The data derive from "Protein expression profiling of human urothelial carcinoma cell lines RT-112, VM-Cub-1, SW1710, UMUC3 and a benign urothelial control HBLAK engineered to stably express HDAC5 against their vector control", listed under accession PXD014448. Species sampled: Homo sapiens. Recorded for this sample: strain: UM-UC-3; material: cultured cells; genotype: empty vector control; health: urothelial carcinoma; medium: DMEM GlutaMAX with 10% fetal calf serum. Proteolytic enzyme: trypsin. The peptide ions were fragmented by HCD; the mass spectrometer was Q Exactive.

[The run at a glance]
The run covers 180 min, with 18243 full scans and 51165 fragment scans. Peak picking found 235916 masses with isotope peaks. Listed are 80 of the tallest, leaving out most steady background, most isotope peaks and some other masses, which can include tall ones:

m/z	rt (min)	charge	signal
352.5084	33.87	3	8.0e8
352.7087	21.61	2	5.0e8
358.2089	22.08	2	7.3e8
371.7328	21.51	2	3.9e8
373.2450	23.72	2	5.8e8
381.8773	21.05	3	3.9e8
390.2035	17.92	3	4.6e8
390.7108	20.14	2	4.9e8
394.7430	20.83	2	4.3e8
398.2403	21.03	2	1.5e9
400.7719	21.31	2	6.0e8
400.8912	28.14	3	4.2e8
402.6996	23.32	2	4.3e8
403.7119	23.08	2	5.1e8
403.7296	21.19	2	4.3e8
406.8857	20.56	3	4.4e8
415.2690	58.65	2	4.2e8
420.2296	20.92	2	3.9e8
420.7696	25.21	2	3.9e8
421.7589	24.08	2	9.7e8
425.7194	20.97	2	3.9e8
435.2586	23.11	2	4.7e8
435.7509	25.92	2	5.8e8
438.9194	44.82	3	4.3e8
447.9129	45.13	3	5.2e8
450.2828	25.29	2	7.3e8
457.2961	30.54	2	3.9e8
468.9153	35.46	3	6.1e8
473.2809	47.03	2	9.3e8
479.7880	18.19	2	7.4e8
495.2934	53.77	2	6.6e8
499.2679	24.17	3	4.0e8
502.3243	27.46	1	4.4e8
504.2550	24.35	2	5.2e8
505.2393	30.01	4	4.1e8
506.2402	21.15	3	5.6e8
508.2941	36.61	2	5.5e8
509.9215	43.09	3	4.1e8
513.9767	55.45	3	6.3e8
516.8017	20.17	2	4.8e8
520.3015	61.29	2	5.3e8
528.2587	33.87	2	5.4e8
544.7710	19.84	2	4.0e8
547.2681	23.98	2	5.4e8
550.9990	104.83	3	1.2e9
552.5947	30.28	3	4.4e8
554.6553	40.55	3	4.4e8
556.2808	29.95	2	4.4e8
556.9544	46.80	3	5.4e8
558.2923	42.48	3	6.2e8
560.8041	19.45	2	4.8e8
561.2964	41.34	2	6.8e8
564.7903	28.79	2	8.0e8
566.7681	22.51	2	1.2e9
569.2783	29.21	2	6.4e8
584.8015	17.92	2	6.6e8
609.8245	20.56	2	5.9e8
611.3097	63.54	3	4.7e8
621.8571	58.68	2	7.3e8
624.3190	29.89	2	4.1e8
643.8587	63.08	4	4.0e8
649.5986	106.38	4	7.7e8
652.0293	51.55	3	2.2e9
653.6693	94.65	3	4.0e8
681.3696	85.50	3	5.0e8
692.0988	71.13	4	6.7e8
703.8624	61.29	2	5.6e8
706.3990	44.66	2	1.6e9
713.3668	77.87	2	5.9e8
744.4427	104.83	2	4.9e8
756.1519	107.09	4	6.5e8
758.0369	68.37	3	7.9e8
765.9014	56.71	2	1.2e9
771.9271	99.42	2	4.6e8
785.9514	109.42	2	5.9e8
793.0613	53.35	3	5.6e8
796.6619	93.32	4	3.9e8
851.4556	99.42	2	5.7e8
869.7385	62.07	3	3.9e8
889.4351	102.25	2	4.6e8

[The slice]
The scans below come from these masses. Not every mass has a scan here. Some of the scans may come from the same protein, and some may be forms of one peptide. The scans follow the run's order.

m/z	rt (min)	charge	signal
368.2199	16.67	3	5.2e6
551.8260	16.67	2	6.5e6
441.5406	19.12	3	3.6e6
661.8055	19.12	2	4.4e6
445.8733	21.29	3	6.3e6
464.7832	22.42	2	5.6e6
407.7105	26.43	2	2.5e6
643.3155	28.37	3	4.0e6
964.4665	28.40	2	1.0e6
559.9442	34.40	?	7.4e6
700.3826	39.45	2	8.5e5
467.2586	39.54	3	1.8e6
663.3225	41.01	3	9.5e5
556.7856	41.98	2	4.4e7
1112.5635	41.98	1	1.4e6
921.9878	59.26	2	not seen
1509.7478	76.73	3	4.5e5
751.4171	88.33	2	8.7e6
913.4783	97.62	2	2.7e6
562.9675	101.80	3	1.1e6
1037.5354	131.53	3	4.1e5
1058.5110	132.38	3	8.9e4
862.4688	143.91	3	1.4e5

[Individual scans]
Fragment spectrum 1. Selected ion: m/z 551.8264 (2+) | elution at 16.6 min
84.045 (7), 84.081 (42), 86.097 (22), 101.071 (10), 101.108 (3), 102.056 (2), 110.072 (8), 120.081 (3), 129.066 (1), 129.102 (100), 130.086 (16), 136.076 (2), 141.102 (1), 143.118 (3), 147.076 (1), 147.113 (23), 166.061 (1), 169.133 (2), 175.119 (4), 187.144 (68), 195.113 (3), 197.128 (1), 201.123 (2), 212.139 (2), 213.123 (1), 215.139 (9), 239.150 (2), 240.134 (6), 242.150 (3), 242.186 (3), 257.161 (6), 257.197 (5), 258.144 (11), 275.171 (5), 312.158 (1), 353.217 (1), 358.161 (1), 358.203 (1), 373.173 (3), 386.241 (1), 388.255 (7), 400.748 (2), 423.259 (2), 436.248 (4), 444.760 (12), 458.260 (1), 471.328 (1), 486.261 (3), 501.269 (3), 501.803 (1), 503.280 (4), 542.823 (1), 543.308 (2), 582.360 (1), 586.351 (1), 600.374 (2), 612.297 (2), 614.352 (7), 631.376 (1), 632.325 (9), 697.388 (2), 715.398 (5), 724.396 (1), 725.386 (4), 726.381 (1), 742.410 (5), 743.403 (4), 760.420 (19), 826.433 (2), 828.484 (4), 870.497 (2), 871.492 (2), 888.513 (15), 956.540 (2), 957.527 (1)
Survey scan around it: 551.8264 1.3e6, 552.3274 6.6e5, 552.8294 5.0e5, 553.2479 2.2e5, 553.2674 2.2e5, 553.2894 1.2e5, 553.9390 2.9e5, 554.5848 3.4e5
First choice: TLKKEDIQK (confidence 99%)
Protein: X-ray repair cross-complementing protein 5 (XRCC5, P13010)
Ion assignments: immonium E-H2O (84.045), immonium K-NH3 (84.081), immonium L/I (86.097), immonium Q (101.071), immonium K (101.108), immonium E (102.056), y1-H2O (129.102), y1-NH3 (130.086), y1 (147.113), a2 (187.144), b2-H2O (197.128), b2 (215.139), internal-IQ (242.150), internal-LK (242.186), y2-H2O (257.161), internal-KK (257.197), y2-NH3 (258.144), y2 (275.171), internal-EDI (358.161), b6++ (358.203), internal-KED (373.173), internal-KKE (386.241), y3 (388.255), y7-NH3++ (436.248), y7++ (444.760), b4 (471.328), internal-KKED (501.269), y4 (503.280), prec-H2O++ (542.823), prec-NH3++ (543.308), b5-H2O (582.360), b5 (600.374), y5 (632.325), b6-H2O (697.388), b6 (715.398), y6-H2O (742.410), y6 (760.420), b7 (828.484), y7-H2O (870.497), y7-NH3 (871.492), y7 (888.513), b8 (956.540)

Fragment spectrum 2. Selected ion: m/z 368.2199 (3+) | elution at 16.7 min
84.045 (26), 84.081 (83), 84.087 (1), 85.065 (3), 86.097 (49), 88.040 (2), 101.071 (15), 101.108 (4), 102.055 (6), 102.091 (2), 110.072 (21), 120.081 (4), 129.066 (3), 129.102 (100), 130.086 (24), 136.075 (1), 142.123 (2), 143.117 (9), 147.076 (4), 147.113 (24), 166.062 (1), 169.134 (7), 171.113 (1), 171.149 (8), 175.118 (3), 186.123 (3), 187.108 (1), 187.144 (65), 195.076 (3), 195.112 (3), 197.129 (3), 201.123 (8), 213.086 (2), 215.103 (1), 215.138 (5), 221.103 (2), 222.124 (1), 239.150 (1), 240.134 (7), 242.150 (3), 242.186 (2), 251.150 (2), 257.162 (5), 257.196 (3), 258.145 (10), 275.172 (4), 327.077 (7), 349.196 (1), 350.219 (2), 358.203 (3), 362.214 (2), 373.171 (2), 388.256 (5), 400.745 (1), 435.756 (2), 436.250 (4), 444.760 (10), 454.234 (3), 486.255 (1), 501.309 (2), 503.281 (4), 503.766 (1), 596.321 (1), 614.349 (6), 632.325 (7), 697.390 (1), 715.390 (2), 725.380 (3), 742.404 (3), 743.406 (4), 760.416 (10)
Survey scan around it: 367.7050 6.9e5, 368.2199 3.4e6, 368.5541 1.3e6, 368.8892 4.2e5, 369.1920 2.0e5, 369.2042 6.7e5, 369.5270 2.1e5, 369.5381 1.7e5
The same neutral mass as scan 1, at another charge and at about the same time. The peaks in common include scan 1's b6++, y1, y2, y3, y4, y5, y6 and y7++.
First choice: TLKKEDIQK (confidence 99%)
Protein: X-ray repair cross-complementing protein 5 (XRCC5, P13010)
Ion assignments: immonium E-H2O (84.045), immonium K-NH3 (84.081), immonium L/I (86.097), immonium D (88.040), immonium Q (101.071), immonium K (101.108), immonium E (102.055), y1-H2O (129.102), y1-NH3 (130.086), y1 (147.113), a2 (187.144), b2-H2O (197.129), b2 (215.138), y2-H2O (257.162), y2-NH3 (258.145), y2 (275.172), b6-H2O++ (349.196), b6++ (358.203), prec-H2O+++ (362.214), internal-KED (373.171), y3 (388.256), y7-H2O++ (435.756), y7-NH3++ (436.250), y7++ (444.760), y4-NH3 (486.255), y8++ (501.309), y4 (503.281), y5 (632.325), b6-H2O (697.390), b6 (715.390), y6-H2O (742.404), y6 (760.416)

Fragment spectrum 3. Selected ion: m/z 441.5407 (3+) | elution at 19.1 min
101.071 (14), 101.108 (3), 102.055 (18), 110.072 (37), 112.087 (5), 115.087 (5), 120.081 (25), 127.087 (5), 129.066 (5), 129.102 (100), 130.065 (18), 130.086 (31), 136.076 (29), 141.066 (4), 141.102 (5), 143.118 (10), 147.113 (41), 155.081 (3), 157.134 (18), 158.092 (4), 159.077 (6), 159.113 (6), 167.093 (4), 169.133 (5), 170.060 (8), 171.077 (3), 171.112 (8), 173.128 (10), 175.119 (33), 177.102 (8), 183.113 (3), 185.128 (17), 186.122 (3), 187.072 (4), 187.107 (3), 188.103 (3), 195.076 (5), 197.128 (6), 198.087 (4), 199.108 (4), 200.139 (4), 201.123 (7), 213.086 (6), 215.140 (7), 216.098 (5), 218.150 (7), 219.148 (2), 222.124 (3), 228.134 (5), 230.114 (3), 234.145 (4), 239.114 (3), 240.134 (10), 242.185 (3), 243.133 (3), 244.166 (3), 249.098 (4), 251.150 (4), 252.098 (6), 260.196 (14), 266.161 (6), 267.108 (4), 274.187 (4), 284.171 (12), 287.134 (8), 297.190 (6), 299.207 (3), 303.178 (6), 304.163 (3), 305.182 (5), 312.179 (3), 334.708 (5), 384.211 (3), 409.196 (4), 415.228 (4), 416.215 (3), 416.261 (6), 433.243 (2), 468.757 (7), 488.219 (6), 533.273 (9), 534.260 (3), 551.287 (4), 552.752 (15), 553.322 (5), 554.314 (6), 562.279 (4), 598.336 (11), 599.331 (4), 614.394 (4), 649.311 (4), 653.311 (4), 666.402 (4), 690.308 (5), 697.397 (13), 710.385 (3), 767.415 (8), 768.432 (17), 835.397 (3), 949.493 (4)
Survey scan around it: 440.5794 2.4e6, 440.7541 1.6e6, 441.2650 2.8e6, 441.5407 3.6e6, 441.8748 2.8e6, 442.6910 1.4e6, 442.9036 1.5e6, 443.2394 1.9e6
First choice: (+57.02)-LGEMWSEQSAK (confidence 85%); else something else (confidence 15%)
Protein: High mobility group protein B2 (HMGB2, P26583)
Ion assignments: immonium Q (101.071), immonium K (101.108), immonium E (102.055), y1-H2O (129.102), y1-NH3 (130.086), a1 (143.118), y1 (147.113), b1 (171.112), a2 (200.139), y2-NH3 (201.123), y2 (218.150), b2 (228.134), y3 (305.182), y7-H2O++ (409.196), y4-H2O (415.228), y4-NH3 (416.215), y4 (433.243), b4 (488.219), y5 (562.279), y6 (649.311), y7 (835.397)

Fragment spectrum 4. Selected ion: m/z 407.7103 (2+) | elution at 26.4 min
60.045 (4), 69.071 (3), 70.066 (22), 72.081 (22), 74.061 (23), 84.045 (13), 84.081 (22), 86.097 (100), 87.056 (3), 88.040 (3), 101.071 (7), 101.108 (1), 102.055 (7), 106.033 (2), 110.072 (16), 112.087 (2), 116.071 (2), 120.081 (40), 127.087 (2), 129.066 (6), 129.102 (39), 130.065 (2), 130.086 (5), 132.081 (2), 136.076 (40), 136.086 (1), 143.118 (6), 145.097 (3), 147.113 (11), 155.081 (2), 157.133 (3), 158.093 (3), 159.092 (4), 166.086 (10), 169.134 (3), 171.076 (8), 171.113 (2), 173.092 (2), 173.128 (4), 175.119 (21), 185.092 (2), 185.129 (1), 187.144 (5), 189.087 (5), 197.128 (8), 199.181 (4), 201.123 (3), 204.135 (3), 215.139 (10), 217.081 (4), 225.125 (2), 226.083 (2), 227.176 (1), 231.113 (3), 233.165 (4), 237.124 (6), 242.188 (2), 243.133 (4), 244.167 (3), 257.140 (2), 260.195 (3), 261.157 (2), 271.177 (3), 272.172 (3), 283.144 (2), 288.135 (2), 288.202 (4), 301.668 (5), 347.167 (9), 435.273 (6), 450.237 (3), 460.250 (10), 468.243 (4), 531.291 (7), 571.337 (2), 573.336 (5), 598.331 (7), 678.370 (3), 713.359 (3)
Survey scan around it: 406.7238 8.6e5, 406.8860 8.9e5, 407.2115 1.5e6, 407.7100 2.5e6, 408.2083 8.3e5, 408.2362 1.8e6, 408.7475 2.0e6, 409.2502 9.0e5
First choice: QPELGDR (confidence 40%); else something else (confidence 60%)
Protein: Centrosome-associated protein ALMS1 (ALMS1, Q8TCU4), if the peptide is right
Ion assignments: immonium P (70.066), immonium E-H2O (84.045), immonium L/I (86.097), immonium D (88.040), a1 (101.071), immonium E (102.055), immonium R-NH3 (112.087), y1-NH3 (158.093), y1 (175.119), y3 (347.167), b4-H2O (450.237), y4 (460.250), b4 (468.243)

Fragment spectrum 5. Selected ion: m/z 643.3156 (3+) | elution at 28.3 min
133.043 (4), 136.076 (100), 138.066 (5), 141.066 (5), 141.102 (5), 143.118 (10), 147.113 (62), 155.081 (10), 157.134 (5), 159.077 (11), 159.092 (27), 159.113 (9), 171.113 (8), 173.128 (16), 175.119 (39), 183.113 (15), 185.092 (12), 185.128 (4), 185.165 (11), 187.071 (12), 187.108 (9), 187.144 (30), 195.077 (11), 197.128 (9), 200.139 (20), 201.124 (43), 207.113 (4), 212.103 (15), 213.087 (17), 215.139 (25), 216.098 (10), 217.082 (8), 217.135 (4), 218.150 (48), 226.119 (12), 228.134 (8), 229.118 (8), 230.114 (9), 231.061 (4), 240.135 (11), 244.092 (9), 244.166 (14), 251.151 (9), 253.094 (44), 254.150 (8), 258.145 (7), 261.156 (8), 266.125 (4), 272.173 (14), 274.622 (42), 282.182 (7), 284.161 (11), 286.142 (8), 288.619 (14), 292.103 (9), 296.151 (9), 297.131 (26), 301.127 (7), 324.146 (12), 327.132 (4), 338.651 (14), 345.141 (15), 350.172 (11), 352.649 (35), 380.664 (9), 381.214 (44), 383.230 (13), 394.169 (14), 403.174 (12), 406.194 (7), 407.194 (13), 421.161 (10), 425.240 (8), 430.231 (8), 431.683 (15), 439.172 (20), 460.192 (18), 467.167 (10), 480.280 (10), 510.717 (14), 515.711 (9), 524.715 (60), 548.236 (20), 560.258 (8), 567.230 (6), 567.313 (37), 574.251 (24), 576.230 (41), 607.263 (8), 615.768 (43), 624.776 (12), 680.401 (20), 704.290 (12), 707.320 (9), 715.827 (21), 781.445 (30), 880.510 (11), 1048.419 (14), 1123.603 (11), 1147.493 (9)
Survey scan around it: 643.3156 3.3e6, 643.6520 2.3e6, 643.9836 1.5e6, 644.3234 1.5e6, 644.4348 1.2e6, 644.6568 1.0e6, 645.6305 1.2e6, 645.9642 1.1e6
First choice: HDWHQTGGEVTISVYAK (confidence 99%)
Protein: Cysteine and histidine-rich domain-containing protein 1 (CHORDC1, Q9UHD1)
Ion assignments: immonium Y (136.076), internal-TG-H2O (141.066), y1 (147.113), internal-TG (159.077), immonium W (159.092), internal-SV-CO (159.113), internal-GE (187.071), internal-SV (187.108), internal-TI-CO (187.144), internal-TI-H2O (197.128), y2-H2O (200.139), y2-NH3 (201.124), internal-QT-H2O (212.103), internal-TI (215.139), internal-TGG (216.098), y2 (218.150), internal-EV (229.118), internal-QT (230.114), internal-GGE (244.092), b2 (253.094), internal-HQ (266.125), y5++ (284.161), internal-GEV (286.142), b4++ (288.619), internal-WH-CO (296.151), internal-WH (324.146), internal-TGGE (345.141), internal-SVY (350.172), b5++ (352.649), y3 (381.214), b6-H2O++ (394.169), b6++ (403.174), b3-H2O (421.161), b7++ (431.683), b3 (439.172), b8++ (460.192), y4 (480.280), b9-H2O++ (515.711), b9++ (524.715), a4 (548.236), internal-DWHQ (567.230), y5 (567.313), b10++ (574.251), b4 (576.230), b11-H2O++ (615.768), b11++ (624.776), y6 (680.401), b5 (704.290), b13-H2O++ (715.827), y7 (781.445), y8 (880.510), b9 (1048.419), y11 (1123.603), b10 (1147.493)

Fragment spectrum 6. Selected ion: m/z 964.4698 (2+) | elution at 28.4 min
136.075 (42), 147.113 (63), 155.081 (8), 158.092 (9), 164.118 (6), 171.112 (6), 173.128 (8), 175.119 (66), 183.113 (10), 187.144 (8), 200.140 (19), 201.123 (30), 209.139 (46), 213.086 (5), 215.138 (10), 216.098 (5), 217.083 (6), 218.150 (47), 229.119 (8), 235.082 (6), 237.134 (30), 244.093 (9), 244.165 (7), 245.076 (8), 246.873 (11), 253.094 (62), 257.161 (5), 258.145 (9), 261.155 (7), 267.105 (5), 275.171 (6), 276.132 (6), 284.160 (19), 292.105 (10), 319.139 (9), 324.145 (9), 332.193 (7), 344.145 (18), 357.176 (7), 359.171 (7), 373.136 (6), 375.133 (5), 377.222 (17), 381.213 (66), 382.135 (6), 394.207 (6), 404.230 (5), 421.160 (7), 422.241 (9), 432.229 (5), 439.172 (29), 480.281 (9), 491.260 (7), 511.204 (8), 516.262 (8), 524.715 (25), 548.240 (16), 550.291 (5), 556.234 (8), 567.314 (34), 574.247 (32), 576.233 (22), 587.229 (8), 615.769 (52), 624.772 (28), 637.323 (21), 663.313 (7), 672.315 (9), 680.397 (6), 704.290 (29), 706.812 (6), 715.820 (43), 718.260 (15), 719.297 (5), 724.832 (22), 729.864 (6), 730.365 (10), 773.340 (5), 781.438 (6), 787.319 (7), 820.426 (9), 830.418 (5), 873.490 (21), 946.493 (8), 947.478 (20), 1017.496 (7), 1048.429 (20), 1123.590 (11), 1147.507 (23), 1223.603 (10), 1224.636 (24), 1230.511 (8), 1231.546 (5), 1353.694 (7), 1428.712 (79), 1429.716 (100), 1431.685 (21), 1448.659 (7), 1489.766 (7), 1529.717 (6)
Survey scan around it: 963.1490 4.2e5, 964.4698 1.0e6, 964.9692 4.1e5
Same neutral mass as scan 5, at another charge and at about the same time. Recurring here: scan 5's y1, y2, y3, y4, y5, y6, y7 and y11.
First choice: HDWHQTGGEVTISVYAK (confidence 99%)
Protein: Cysteine and histidine-rich domain-containing protein 1 (CHORDC1, Q9UHD1)
Ion assignments: immonium Y (136.075), y1 (147.113), internal-TI-CO (187.144), y2-H2O (200.140), y2-NH3 (201.123), internal-TI (215.138), internal-TGG (216.098), y2 (218.150), internal-EV (229.119), b2-H2O (235.082), internal-GGE (244.093), b2 (253.094), internal-WH (324.145), y3 (381.213), b3-H2O (421.160), b3 (439.172), y4 (480.281), b9++ (524.715), a4 (548.240), y5-NH3 (550.291), y5 (567.314), b10++ (574.247), b4 (576.233), b11-H2O++ (615.769), b11++ (624.772), b12-H2O++ (672.315), y6 (680.397), b5 (704.290), b13-H2O++ (715.820), b13++ (724.832), y7 (781.438), b6-H2O (787.319), b9 (1048.429), y11 (1123.590), y12 (1224.636), b13 (1448.659), y14 (1489.766), b14-H2O (1529.717)

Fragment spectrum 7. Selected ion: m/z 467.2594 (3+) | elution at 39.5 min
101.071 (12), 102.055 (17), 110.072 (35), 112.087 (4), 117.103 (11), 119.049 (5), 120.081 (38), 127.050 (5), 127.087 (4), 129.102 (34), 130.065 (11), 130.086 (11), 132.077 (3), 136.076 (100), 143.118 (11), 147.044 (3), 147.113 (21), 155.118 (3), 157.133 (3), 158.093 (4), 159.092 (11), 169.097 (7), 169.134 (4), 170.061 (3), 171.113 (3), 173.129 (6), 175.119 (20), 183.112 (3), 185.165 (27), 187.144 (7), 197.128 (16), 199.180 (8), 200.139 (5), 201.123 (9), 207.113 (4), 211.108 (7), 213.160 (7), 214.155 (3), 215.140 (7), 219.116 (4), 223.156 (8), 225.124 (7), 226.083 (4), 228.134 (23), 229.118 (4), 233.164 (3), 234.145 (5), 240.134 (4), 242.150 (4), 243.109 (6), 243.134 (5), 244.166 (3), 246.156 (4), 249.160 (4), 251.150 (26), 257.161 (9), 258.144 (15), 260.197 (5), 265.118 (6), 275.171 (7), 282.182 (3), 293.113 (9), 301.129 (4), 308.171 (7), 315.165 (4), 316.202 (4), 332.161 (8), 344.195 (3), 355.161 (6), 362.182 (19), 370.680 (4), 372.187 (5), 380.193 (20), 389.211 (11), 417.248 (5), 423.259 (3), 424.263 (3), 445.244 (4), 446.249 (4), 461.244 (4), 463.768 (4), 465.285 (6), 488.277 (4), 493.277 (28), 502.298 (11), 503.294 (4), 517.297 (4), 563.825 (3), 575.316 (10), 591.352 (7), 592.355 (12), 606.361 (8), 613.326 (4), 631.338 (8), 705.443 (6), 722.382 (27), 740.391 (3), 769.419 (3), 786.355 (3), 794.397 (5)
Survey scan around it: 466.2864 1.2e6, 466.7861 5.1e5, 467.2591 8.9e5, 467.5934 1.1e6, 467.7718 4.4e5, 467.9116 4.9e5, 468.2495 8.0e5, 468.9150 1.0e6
First choice: HLEIIYEINQK (confidence 99%)
Protein: Glycogen phosphorylase, liver form (PYGL, P06737)
Ion assignments: immonium Q (101.071), immonium E (102.055), immonium H (110.072), y1-H2O (129.102), y1-NH3 (130.086), immonium Y (136.076), y1 (147.113), a2 (223.156), b2 (251.150), y2-H2O (257.161), y2-NH3 (258.144), y2 (275.171), b3-H2O (362.182), y3-NH3 (372.187), b3 (380.193), y3 (389.211), y7-H2O++ (445.244), b4 (493.277), y4 (502.298), y9++ (575.316), b5 (606.361), y5-H2O (613.326), y5 (631.338), b6 (769.419), y6 (794.397)

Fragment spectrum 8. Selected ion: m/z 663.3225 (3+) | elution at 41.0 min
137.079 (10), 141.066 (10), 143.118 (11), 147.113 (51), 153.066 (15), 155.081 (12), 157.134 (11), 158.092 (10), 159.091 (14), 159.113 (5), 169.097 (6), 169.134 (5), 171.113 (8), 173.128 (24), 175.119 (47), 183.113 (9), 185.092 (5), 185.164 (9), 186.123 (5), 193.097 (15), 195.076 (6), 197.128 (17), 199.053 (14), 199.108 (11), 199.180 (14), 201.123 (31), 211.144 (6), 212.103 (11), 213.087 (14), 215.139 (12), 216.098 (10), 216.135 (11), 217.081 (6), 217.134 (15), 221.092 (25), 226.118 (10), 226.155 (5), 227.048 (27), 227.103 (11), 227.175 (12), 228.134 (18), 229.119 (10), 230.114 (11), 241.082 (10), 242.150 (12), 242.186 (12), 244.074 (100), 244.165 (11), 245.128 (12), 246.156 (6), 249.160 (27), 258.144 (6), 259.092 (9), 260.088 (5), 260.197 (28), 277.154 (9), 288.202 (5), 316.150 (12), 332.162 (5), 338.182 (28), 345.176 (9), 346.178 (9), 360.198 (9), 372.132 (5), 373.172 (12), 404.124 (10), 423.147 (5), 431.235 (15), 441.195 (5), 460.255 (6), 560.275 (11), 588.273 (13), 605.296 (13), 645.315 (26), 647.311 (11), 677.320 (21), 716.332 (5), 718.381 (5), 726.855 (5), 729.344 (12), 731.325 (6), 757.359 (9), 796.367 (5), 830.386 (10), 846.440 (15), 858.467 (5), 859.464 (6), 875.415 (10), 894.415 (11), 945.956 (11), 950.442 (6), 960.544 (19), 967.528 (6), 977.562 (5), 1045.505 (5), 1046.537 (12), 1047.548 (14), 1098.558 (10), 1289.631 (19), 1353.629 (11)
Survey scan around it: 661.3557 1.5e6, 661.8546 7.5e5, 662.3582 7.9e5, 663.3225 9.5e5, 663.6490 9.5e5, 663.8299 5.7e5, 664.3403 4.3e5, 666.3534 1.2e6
First choice: unknown

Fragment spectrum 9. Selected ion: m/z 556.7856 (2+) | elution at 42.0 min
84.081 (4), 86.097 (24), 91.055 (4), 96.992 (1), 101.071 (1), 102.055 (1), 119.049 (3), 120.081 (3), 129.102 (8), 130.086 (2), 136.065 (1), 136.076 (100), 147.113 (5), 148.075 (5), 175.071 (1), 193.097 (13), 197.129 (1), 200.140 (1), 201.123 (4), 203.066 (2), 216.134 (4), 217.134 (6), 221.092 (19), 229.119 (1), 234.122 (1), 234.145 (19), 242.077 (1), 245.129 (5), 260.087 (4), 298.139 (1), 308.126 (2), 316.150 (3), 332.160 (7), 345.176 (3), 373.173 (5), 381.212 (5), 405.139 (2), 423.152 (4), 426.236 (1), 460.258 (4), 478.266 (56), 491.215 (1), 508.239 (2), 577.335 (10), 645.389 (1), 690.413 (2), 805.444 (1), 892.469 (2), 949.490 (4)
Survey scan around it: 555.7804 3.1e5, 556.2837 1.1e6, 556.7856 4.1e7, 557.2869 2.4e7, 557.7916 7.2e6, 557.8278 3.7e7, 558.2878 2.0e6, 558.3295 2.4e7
First choice: YGSDIVPFSK (confidence 99%)
Protein: X-ray repair cross-complementing protein 5 (XRCC5, P13010)
Ion assignments: immonium K-NH3 (84.081), immonium L/I (86.097), immonium F (120.081), y1-H2O (129.102), y1-NH3 (130.086), immonium Y (136.076), y1 (147.113), internal-SD-CO (175.071), a2 (193.097), internal-VP (197.129), internal-DI-CO (201.123), internal-SD (203.066), y2-H2O (216.134), internal-PF-CO (217.134), b2 (221.092), internal-DI (229.119), y2 (234.145), internal-GSD-H2O (242.077), internal-PF (245.129), internal-GSD (260.087), internal-SDI-H2O (298.139), b3 (308.126), internal-SDI (316.150), internal-PFS (332.160), internal-GSDI (373.173), y3 (381.212), b4-H2O (405.139), b4 (423.152), y4-H2O (460.258), y4 (478.266), y5 (577.335), y6 (690.413), y7 (805.444), y8 (892.469), y9 (949.490)

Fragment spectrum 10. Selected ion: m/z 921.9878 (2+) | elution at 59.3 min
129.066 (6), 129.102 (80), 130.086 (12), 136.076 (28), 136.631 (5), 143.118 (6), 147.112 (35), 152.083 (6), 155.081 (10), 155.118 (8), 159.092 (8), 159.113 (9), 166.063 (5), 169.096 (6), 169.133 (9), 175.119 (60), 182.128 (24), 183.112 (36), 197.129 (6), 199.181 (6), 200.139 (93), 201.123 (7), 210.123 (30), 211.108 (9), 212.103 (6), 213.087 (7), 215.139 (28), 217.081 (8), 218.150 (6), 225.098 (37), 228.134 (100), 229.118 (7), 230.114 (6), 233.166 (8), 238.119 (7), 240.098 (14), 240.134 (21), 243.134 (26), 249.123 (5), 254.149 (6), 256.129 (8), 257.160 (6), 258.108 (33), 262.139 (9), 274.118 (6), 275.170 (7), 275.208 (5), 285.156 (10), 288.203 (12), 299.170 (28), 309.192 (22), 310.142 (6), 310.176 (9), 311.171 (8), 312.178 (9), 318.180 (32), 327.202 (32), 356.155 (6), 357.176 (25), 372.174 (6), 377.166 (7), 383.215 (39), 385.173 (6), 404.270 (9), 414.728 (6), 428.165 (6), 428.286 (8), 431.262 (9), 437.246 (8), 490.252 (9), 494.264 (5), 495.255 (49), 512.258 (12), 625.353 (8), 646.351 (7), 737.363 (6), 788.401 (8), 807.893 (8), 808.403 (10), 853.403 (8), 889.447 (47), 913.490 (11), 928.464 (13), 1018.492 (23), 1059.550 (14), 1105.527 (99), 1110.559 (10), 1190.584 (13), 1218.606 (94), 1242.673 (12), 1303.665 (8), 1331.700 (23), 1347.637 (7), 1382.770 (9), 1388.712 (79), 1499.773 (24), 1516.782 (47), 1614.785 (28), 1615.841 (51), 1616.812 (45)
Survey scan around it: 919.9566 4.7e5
First choice: QVVQGLLSETYLEAHR (confidence 99%)
Protein: DNA replication licensing factor MCM7 (MCM7, P33993)
Ion assignments: immonium Y (136.076), y1 (175.119), internal-LS-H2O (183.112), a2 (200.139), internal-LS (201.123), b2-H2O (210.123), b2-NH3 (211.108), internal-LE-CO (215.139), internal-SE (217.081), b2 (228.134), internal-LE (243.134), internal-VQG (285.156), internal-QGL (299.170), b3-H2O (309.192), b3-NH3 (310.176), y2 (312.178), b3 (327.202), y3 (383.215), b4-H2O (437.246), b5-H2O (494.264), b5-NH3 (495.255), y4 (512.258), y6 (788.401), y7 (889.447), y8 (1018.492), y9 (1105.527), y10 (1218.606), y12 (1388.712), y13 (1516.782), y14 (1615.841)

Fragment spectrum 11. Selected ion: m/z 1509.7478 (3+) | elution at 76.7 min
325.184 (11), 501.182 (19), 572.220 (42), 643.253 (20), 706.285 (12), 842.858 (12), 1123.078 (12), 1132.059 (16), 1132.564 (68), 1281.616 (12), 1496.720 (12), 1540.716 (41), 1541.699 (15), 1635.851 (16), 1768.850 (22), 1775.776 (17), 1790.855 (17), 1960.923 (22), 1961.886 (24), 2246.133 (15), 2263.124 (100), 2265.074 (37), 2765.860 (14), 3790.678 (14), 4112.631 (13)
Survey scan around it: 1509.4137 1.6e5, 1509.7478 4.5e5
First choice: no confident match

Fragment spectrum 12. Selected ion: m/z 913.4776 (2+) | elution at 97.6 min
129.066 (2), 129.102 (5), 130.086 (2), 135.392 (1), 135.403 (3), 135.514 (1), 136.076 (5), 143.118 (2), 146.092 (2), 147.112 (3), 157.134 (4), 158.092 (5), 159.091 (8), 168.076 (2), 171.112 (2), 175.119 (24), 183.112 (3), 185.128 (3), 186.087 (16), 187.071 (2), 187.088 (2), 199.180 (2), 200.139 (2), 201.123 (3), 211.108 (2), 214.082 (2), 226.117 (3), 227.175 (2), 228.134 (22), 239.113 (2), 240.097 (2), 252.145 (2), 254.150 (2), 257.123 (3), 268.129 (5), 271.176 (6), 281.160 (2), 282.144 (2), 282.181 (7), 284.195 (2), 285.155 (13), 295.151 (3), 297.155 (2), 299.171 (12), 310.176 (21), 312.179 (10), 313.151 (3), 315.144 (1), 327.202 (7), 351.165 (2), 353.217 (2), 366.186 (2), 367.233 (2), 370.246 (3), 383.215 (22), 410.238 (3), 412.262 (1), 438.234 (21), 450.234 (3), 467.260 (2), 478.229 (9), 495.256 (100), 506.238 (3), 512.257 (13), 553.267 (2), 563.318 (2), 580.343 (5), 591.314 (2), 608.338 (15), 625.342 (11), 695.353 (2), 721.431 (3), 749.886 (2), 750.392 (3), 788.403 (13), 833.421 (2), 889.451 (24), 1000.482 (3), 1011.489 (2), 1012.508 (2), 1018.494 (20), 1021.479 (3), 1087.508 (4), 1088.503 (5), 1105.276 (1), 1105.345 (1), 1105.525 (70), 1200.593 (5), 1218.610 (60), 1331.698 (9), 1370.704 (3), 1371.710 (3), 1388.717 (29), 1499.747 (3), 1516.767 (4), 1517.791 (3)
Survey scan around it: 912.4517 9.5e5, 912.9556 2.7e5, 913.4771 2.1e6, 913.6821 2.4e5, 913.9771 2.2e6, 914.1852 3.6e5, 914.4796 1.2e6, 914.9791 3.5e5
Compared with scan 10, the neutral mass is about 17.02 Da lighter. The peaks in common include that scan's y4, y6, y7, y8, y9, y10, y12 and y13. Shifted by that mass: scan 10's b2 to 211.108, b3 to 310.176.
First choice: (-17.03)-QVVQGLLSETYLEAHR (confidence 99%)
Protein: DNA replication licensing factor MCM7 (MCM7, P33993)
Ion assignments: immonium Y (136.076), internal-GL-CO (143.118), y1-NH3 (158.092), internal-GL (171.112), y1 (175.119), a2 (183.112), internal-QG (186.087), internal-QG iso1 (187.088), internal-LL-CO (199.180), internal-VQ-CO (200.139), internal-LS (201.123), b2 (211.108), internal-LL (227.175), internal-VQ (228.134), a3 (282.181), internal-GLL (284.195), internal-VQG (285.155), y2-NH3 (295.151), internal-QGL (299.171), b3 (310.176), y2 (312.179), internal-VVQ (327.202), y3-NH3 (366.186), y3 (383.215), a4 (410.238), b4 (438.234), a5 (467.260), b5-NH3 (478.229), b5 (495.256), y4 (512.257), y9++ (553.267), a6 (580.343), b6-NH3 (591.314), b6 (608.338), y5 (625.342), b7 (721.431), y13-H2O++ (749.886), y13-H2O++ iso1 (750.392), y6 (788.403), y7 (889.451), y8-H2O (1000.482), y8 (1018.494), y9-H2O (1087.508), y9-NH3 (1088.503), y9 (1105.525), y10-H2O (1200.593), y10 (1218.610), y11 (1331.698), y12-H2O (1370.704), y12-H2O iso1 (1371.710), y12 (1388.717), y13-NH3 (1499.747), y13 (1516.767)

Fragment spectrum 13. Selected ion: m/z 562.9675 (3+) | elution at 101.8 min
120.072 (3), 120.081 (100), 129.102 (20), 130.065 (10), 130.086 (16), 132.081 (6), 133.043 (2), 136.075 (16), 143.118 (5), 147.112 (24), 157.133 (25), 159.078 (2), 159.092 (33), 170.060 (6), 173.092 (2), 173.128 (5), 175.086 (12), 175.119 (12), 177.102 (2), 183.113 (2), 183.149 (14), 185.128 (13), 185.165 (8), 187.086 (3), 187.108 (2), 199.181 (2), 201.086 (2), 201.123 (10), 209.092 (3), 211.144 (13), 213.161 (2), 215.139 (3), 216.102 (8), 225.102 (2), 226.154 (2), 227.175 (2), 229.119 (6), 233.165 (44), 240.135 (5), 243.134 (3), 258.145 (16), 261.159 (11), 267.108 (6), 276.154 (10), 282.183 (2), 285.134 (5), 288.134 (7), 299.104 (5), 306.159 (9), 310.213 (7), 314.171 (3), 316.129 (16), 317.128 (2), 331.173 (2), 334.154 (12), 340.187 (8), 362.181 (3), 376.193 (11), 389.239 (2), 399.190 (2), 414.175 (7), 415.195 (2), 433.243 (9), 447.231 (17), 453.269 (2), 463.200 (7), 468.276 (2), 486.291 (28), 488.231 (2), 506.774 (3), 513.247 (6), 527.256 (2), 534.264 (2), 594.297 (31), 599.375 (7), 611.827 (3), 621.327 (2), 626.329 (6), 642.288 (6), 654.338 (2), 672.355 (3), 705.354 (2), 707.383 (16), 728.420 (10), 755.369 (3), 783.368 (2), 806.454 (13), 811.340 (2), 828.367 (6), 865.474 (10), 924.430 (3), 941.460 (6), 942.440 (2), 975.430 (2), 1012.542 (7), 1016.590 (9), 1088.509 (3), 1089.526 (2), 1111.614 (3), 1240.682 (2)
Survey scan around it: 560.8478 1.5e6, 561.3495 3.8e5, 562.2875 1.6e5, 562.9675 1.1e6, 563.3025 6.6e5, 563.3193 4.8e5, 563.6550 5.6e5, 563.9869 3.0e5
First choice: IFWEVFHELPLEK (confidence 99%)
Protein: Probable E3 ubiquitin-protein ligase HERC4 (HERC4, Q5GLZ8)
Ion assignments: immonium F (120.081), y1-H2O (129.102), y1-NH3 (130.086), y1 (147.112), immonium W (159.092), internal-LP-CO (183.149), internal-EV-CO (201.123), internal-LP (211.144), internal-EL-CO (215.139), internal-EV (229.119), a2 (233.165), internal-EL (243.134), y2-H2O (258.145), b2 (261.159), internal-HE (267.108), y2 (276.154), internal-FH (285.134), internal-WE-CO (288.134), internal-FW-CO (306.159), internal-WE (316.129), internal-FW (334.154), internal-ELP (340.187), y3 (389.239), internal-FHE (414.175), internal-WEV (415.195), y7++ (433.243), b3 (447.231), internal-ELPL (453.269), internal-FWE (463.200), y4-H2O (468.276), y4 (486.291), y8++ (506.774), internal-EVFH (513.247), internal-FHEL (527.256), y5 (599.375), y10-H2O++ (611.827), y11-NH3++ (705.354), y6 (728.420), y7 (865.474), b7-H2O (941.460), y8 (1012.542), b8 (1088.509), y9 (1111.614)

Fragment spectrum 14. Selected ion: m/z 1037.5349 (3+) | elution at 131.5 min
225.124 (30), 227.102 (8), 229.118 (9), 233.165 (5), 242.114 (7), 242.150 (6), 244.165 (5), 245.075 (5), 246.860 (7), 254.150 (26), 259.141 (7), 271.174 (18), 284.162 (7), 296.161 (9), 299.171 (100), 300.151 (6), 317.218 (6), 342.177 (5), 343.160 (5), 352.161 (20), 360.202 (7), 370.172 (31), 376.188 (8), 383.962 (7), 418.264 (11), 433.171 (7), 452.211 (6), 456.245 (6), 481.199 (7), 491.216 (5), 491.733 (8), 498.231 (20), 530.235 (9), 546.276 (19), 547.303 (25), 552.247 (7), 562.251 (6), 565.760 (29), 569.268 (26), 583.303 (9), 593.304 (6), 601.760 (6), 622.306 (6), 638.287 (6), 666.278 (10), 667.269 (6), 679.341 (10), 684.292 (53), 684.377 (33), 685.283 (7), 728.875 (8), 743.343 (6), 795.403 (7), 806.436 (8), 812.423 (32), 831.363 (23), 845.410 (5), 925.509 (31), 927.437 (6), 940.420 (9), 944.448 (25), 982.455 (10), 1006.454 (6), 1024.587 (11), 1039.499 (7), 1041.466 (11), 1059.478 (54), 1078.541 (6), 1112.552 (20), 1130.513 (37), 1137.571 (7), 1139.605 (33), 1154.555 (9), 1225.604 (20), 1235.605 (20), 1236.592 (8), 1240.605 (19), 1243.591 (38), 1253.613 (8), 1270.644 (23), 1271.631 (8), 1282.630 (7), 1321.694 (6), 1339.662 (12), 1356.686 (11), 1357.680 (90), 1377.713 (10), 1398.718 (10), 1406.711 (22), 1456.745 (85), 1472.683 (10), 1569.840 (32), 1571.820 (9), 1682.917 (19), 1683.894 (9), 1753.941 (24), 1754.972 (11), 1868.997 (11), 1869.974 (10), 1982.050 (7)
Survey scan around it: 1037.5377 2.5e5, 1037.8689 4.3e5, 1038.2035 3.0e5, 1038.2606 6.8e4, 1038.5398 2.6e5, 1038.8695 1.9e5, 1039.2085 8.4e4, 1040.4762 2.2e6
First choice: (+57.02)-IQPGSQQADFLDALIVSMDVIQHETIGK (confidence 65%); else something else (confidence 35%)
Protein: X-ray repair cross-complementing protein 5 (XRCC5, P13010), if the peptide is right
Ion assignments: internal-LD (229.118), internal-PGS (242.114), internal-IQ (242.150), a2 (271.174), b2 (299.171), y3 (317.218), internal-QPGS (370.172), internal-DFL (376.188), y4 (418.264), internal-DVIQ (456.245), internal-DFLD (491.216), internal-PGSQQ (498.231), y5 (547.303), internal-PGSQQA (569.268), y12++ (679.341), y6 (684.377), y13++ (728.875), y7-NH3 (795.403), y7 (812.423), y8 (925.509), b9 (982.455), y9 (1024.587), y10 (1139.605), y11-NH3 (1253.613), y11 (1270.644), b23++ (1282.630), y12-H2O (1339.662), y12 (1357.680), y26++ (1406.711), y13 (1456.745), y14 (1569.840), y15 (1682.917), y17 (1868.997), y18 (1982.050)

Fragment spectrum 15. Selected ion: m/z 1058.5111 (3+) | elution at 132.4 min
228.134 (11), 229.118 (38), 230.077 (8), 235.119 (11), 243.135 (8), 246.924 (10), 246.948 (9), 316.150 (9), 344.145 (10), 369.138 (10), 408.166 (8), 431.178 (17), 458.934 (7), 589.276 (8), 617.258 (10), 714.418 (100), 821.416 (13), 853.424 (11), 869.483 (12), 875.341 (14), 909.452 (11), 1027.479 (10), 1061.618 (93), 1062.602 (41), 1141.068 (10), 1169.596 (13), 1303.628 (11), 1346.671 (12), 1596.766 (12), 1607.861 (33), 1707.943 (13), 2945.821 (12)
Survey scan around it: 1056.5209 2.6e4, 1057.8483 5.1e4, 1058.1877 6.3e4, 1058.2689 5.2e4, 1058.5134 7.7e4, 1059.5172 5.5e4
First choice: SIDDWVFM(+15.99)C(+57.02)FFVGNDFLPHLPSLEIR with an M+3 precursor (confidence 60%); else something else (confidence 40%)
Protein: 5'-3' exoribonuclease 2 (XRN2, Q9H0D6), if the peptide is right
Ion assignments: internal-ID (229.118), internal-ND (230.077), internal-PH (235.119), internal-LE (243.135), b3 (316.150), internal-IDD (344.145), b4 (431.178), b5 (617.258), y6 (714.418), y9 (1061.618), y14 (1607.861)

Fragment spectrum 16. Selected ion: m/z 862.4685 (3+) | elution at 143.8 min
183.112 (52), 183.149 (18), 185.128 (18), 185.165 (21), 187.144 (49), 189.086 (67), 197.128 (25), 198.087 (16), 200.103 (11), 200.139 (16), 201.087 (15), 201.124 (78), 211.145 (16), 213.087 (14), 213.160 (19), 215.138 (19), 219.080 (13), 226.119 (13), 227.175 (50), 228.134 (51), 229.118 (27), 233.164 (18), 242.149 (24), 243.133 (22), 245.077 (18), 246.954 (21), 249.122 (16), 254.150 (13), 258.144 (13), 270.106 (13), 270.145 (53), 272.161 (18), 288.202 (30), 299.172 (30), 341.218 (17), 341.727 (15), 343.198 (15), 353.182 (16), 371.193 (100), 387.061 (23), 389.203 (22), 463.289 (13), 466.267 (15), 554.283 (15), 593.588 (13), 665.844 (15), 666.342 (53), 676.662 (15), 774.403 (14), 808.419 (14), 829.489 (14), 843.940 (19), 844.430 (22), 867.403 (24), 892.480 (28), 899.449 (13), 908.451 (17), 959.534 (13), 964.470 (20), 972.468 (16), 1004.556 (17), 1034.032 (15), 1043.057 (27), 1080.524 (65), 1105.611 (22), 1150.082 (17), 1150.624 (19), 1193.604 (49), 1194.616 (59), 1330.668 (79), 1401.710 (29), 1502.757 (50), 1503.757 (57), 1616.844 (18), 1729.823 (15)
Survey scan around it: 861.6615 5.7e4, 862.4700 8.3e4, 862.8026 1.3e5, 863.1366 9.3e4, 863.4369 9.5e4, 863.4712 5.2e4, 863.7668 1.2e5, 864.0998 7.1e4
First choice: STVTIGLVQALTAHLNVNSFAC(+57.02)LR (confidence 99%)
Protein: Monofunctional C1-tetrahydrofolate synthase, mitochondrial (MTHFD1L, Q6UB35)
Ion assignments: b2 (189.086), internal-TIG-H2O (254.150), b3-H2O (270.145), internal-TIG (272.161), y2 (288.202), internal-VQA (299.172), internal-LVQ (341.218), b4-H2O (371.193), b4 (389.203), y11++ (665.844), y5 (666.342), y14++ (808.419), y15++ (843.940), y7 (867.403), y16-NH3++ (899.449), y19-NH3++ (1034.032), y9 (1080.524), y10 (1193.604), y10 iso1 (1194.616), y11 (1330.668), y12 (1401.710), y13 (1502.757), y13 iso1 (1503.757)

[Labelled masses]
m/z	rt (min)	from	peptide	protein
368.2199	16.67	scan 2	TLKKEDIQK	XRCC5
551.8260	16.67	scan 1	TLKKEDIQK	XRCC5
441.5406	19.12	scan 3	(+57.02)-LGEMWSEQSAK	HMGB2
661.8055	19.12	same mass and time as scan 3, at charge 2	(+57.02)-LGEMWSEQSAK	HMGB2
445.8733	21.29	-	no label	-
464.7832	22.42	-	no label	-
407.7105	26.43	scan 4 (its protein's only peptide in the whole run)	QPELGDR (only a guess)	ALMS1, if the peptide is right (rests on one peptide)
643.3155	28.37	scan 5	HDWHQTGGEVTISVYAK	CHORDC1
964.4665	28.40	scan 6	HDWHQTGGEVTISVYAK	CHORDC1
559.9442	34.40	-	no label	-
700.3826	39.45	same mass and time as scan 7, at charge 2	HLEIIYEINQK	PYGL
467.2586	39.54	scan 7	HLEIIYEINQK	PYGL
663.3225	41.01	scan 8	no label	-
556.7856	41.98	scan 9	YGSDIVPFSK	XRCC5
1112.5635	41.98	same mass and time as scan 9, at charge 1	YGSDIVPFSK	XRCC5
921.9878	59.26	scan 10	QVVQGLLSETYLEAHR	MCM7
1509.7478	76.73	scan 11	no label	-
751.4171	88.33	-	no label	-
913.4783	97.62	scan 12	(-17.03)-QVVQGLLSETYLEAHR	MCM7
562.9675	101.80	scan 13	IFWEVFHELPLEK	HERC4
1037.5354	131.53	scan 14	(+57.02)-IQPGSQQADFLDALIVSMDVIQHETIGK (uncertain)	XRCC5, if the peptide is right
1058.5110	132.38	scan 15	SIDDWVFM(+15.99)C(+57.02)FFVGNDFLPHLPSLEIR with an M+3 precursor (uncertain)	XRN2, if the peptide is right
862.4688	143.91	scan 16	STVTIGLVQALTAHLNVNSFAC(+57.02)LR	MTHFD1L

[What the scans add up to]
- Scans 1, 2 and 9: 2 peptides of X-ray repair cross-complementing protein 5 (XRCC5, P13010). These scans cover residues 283-291 and 316-325 of its 732 residues. Scan 14 may belong here too.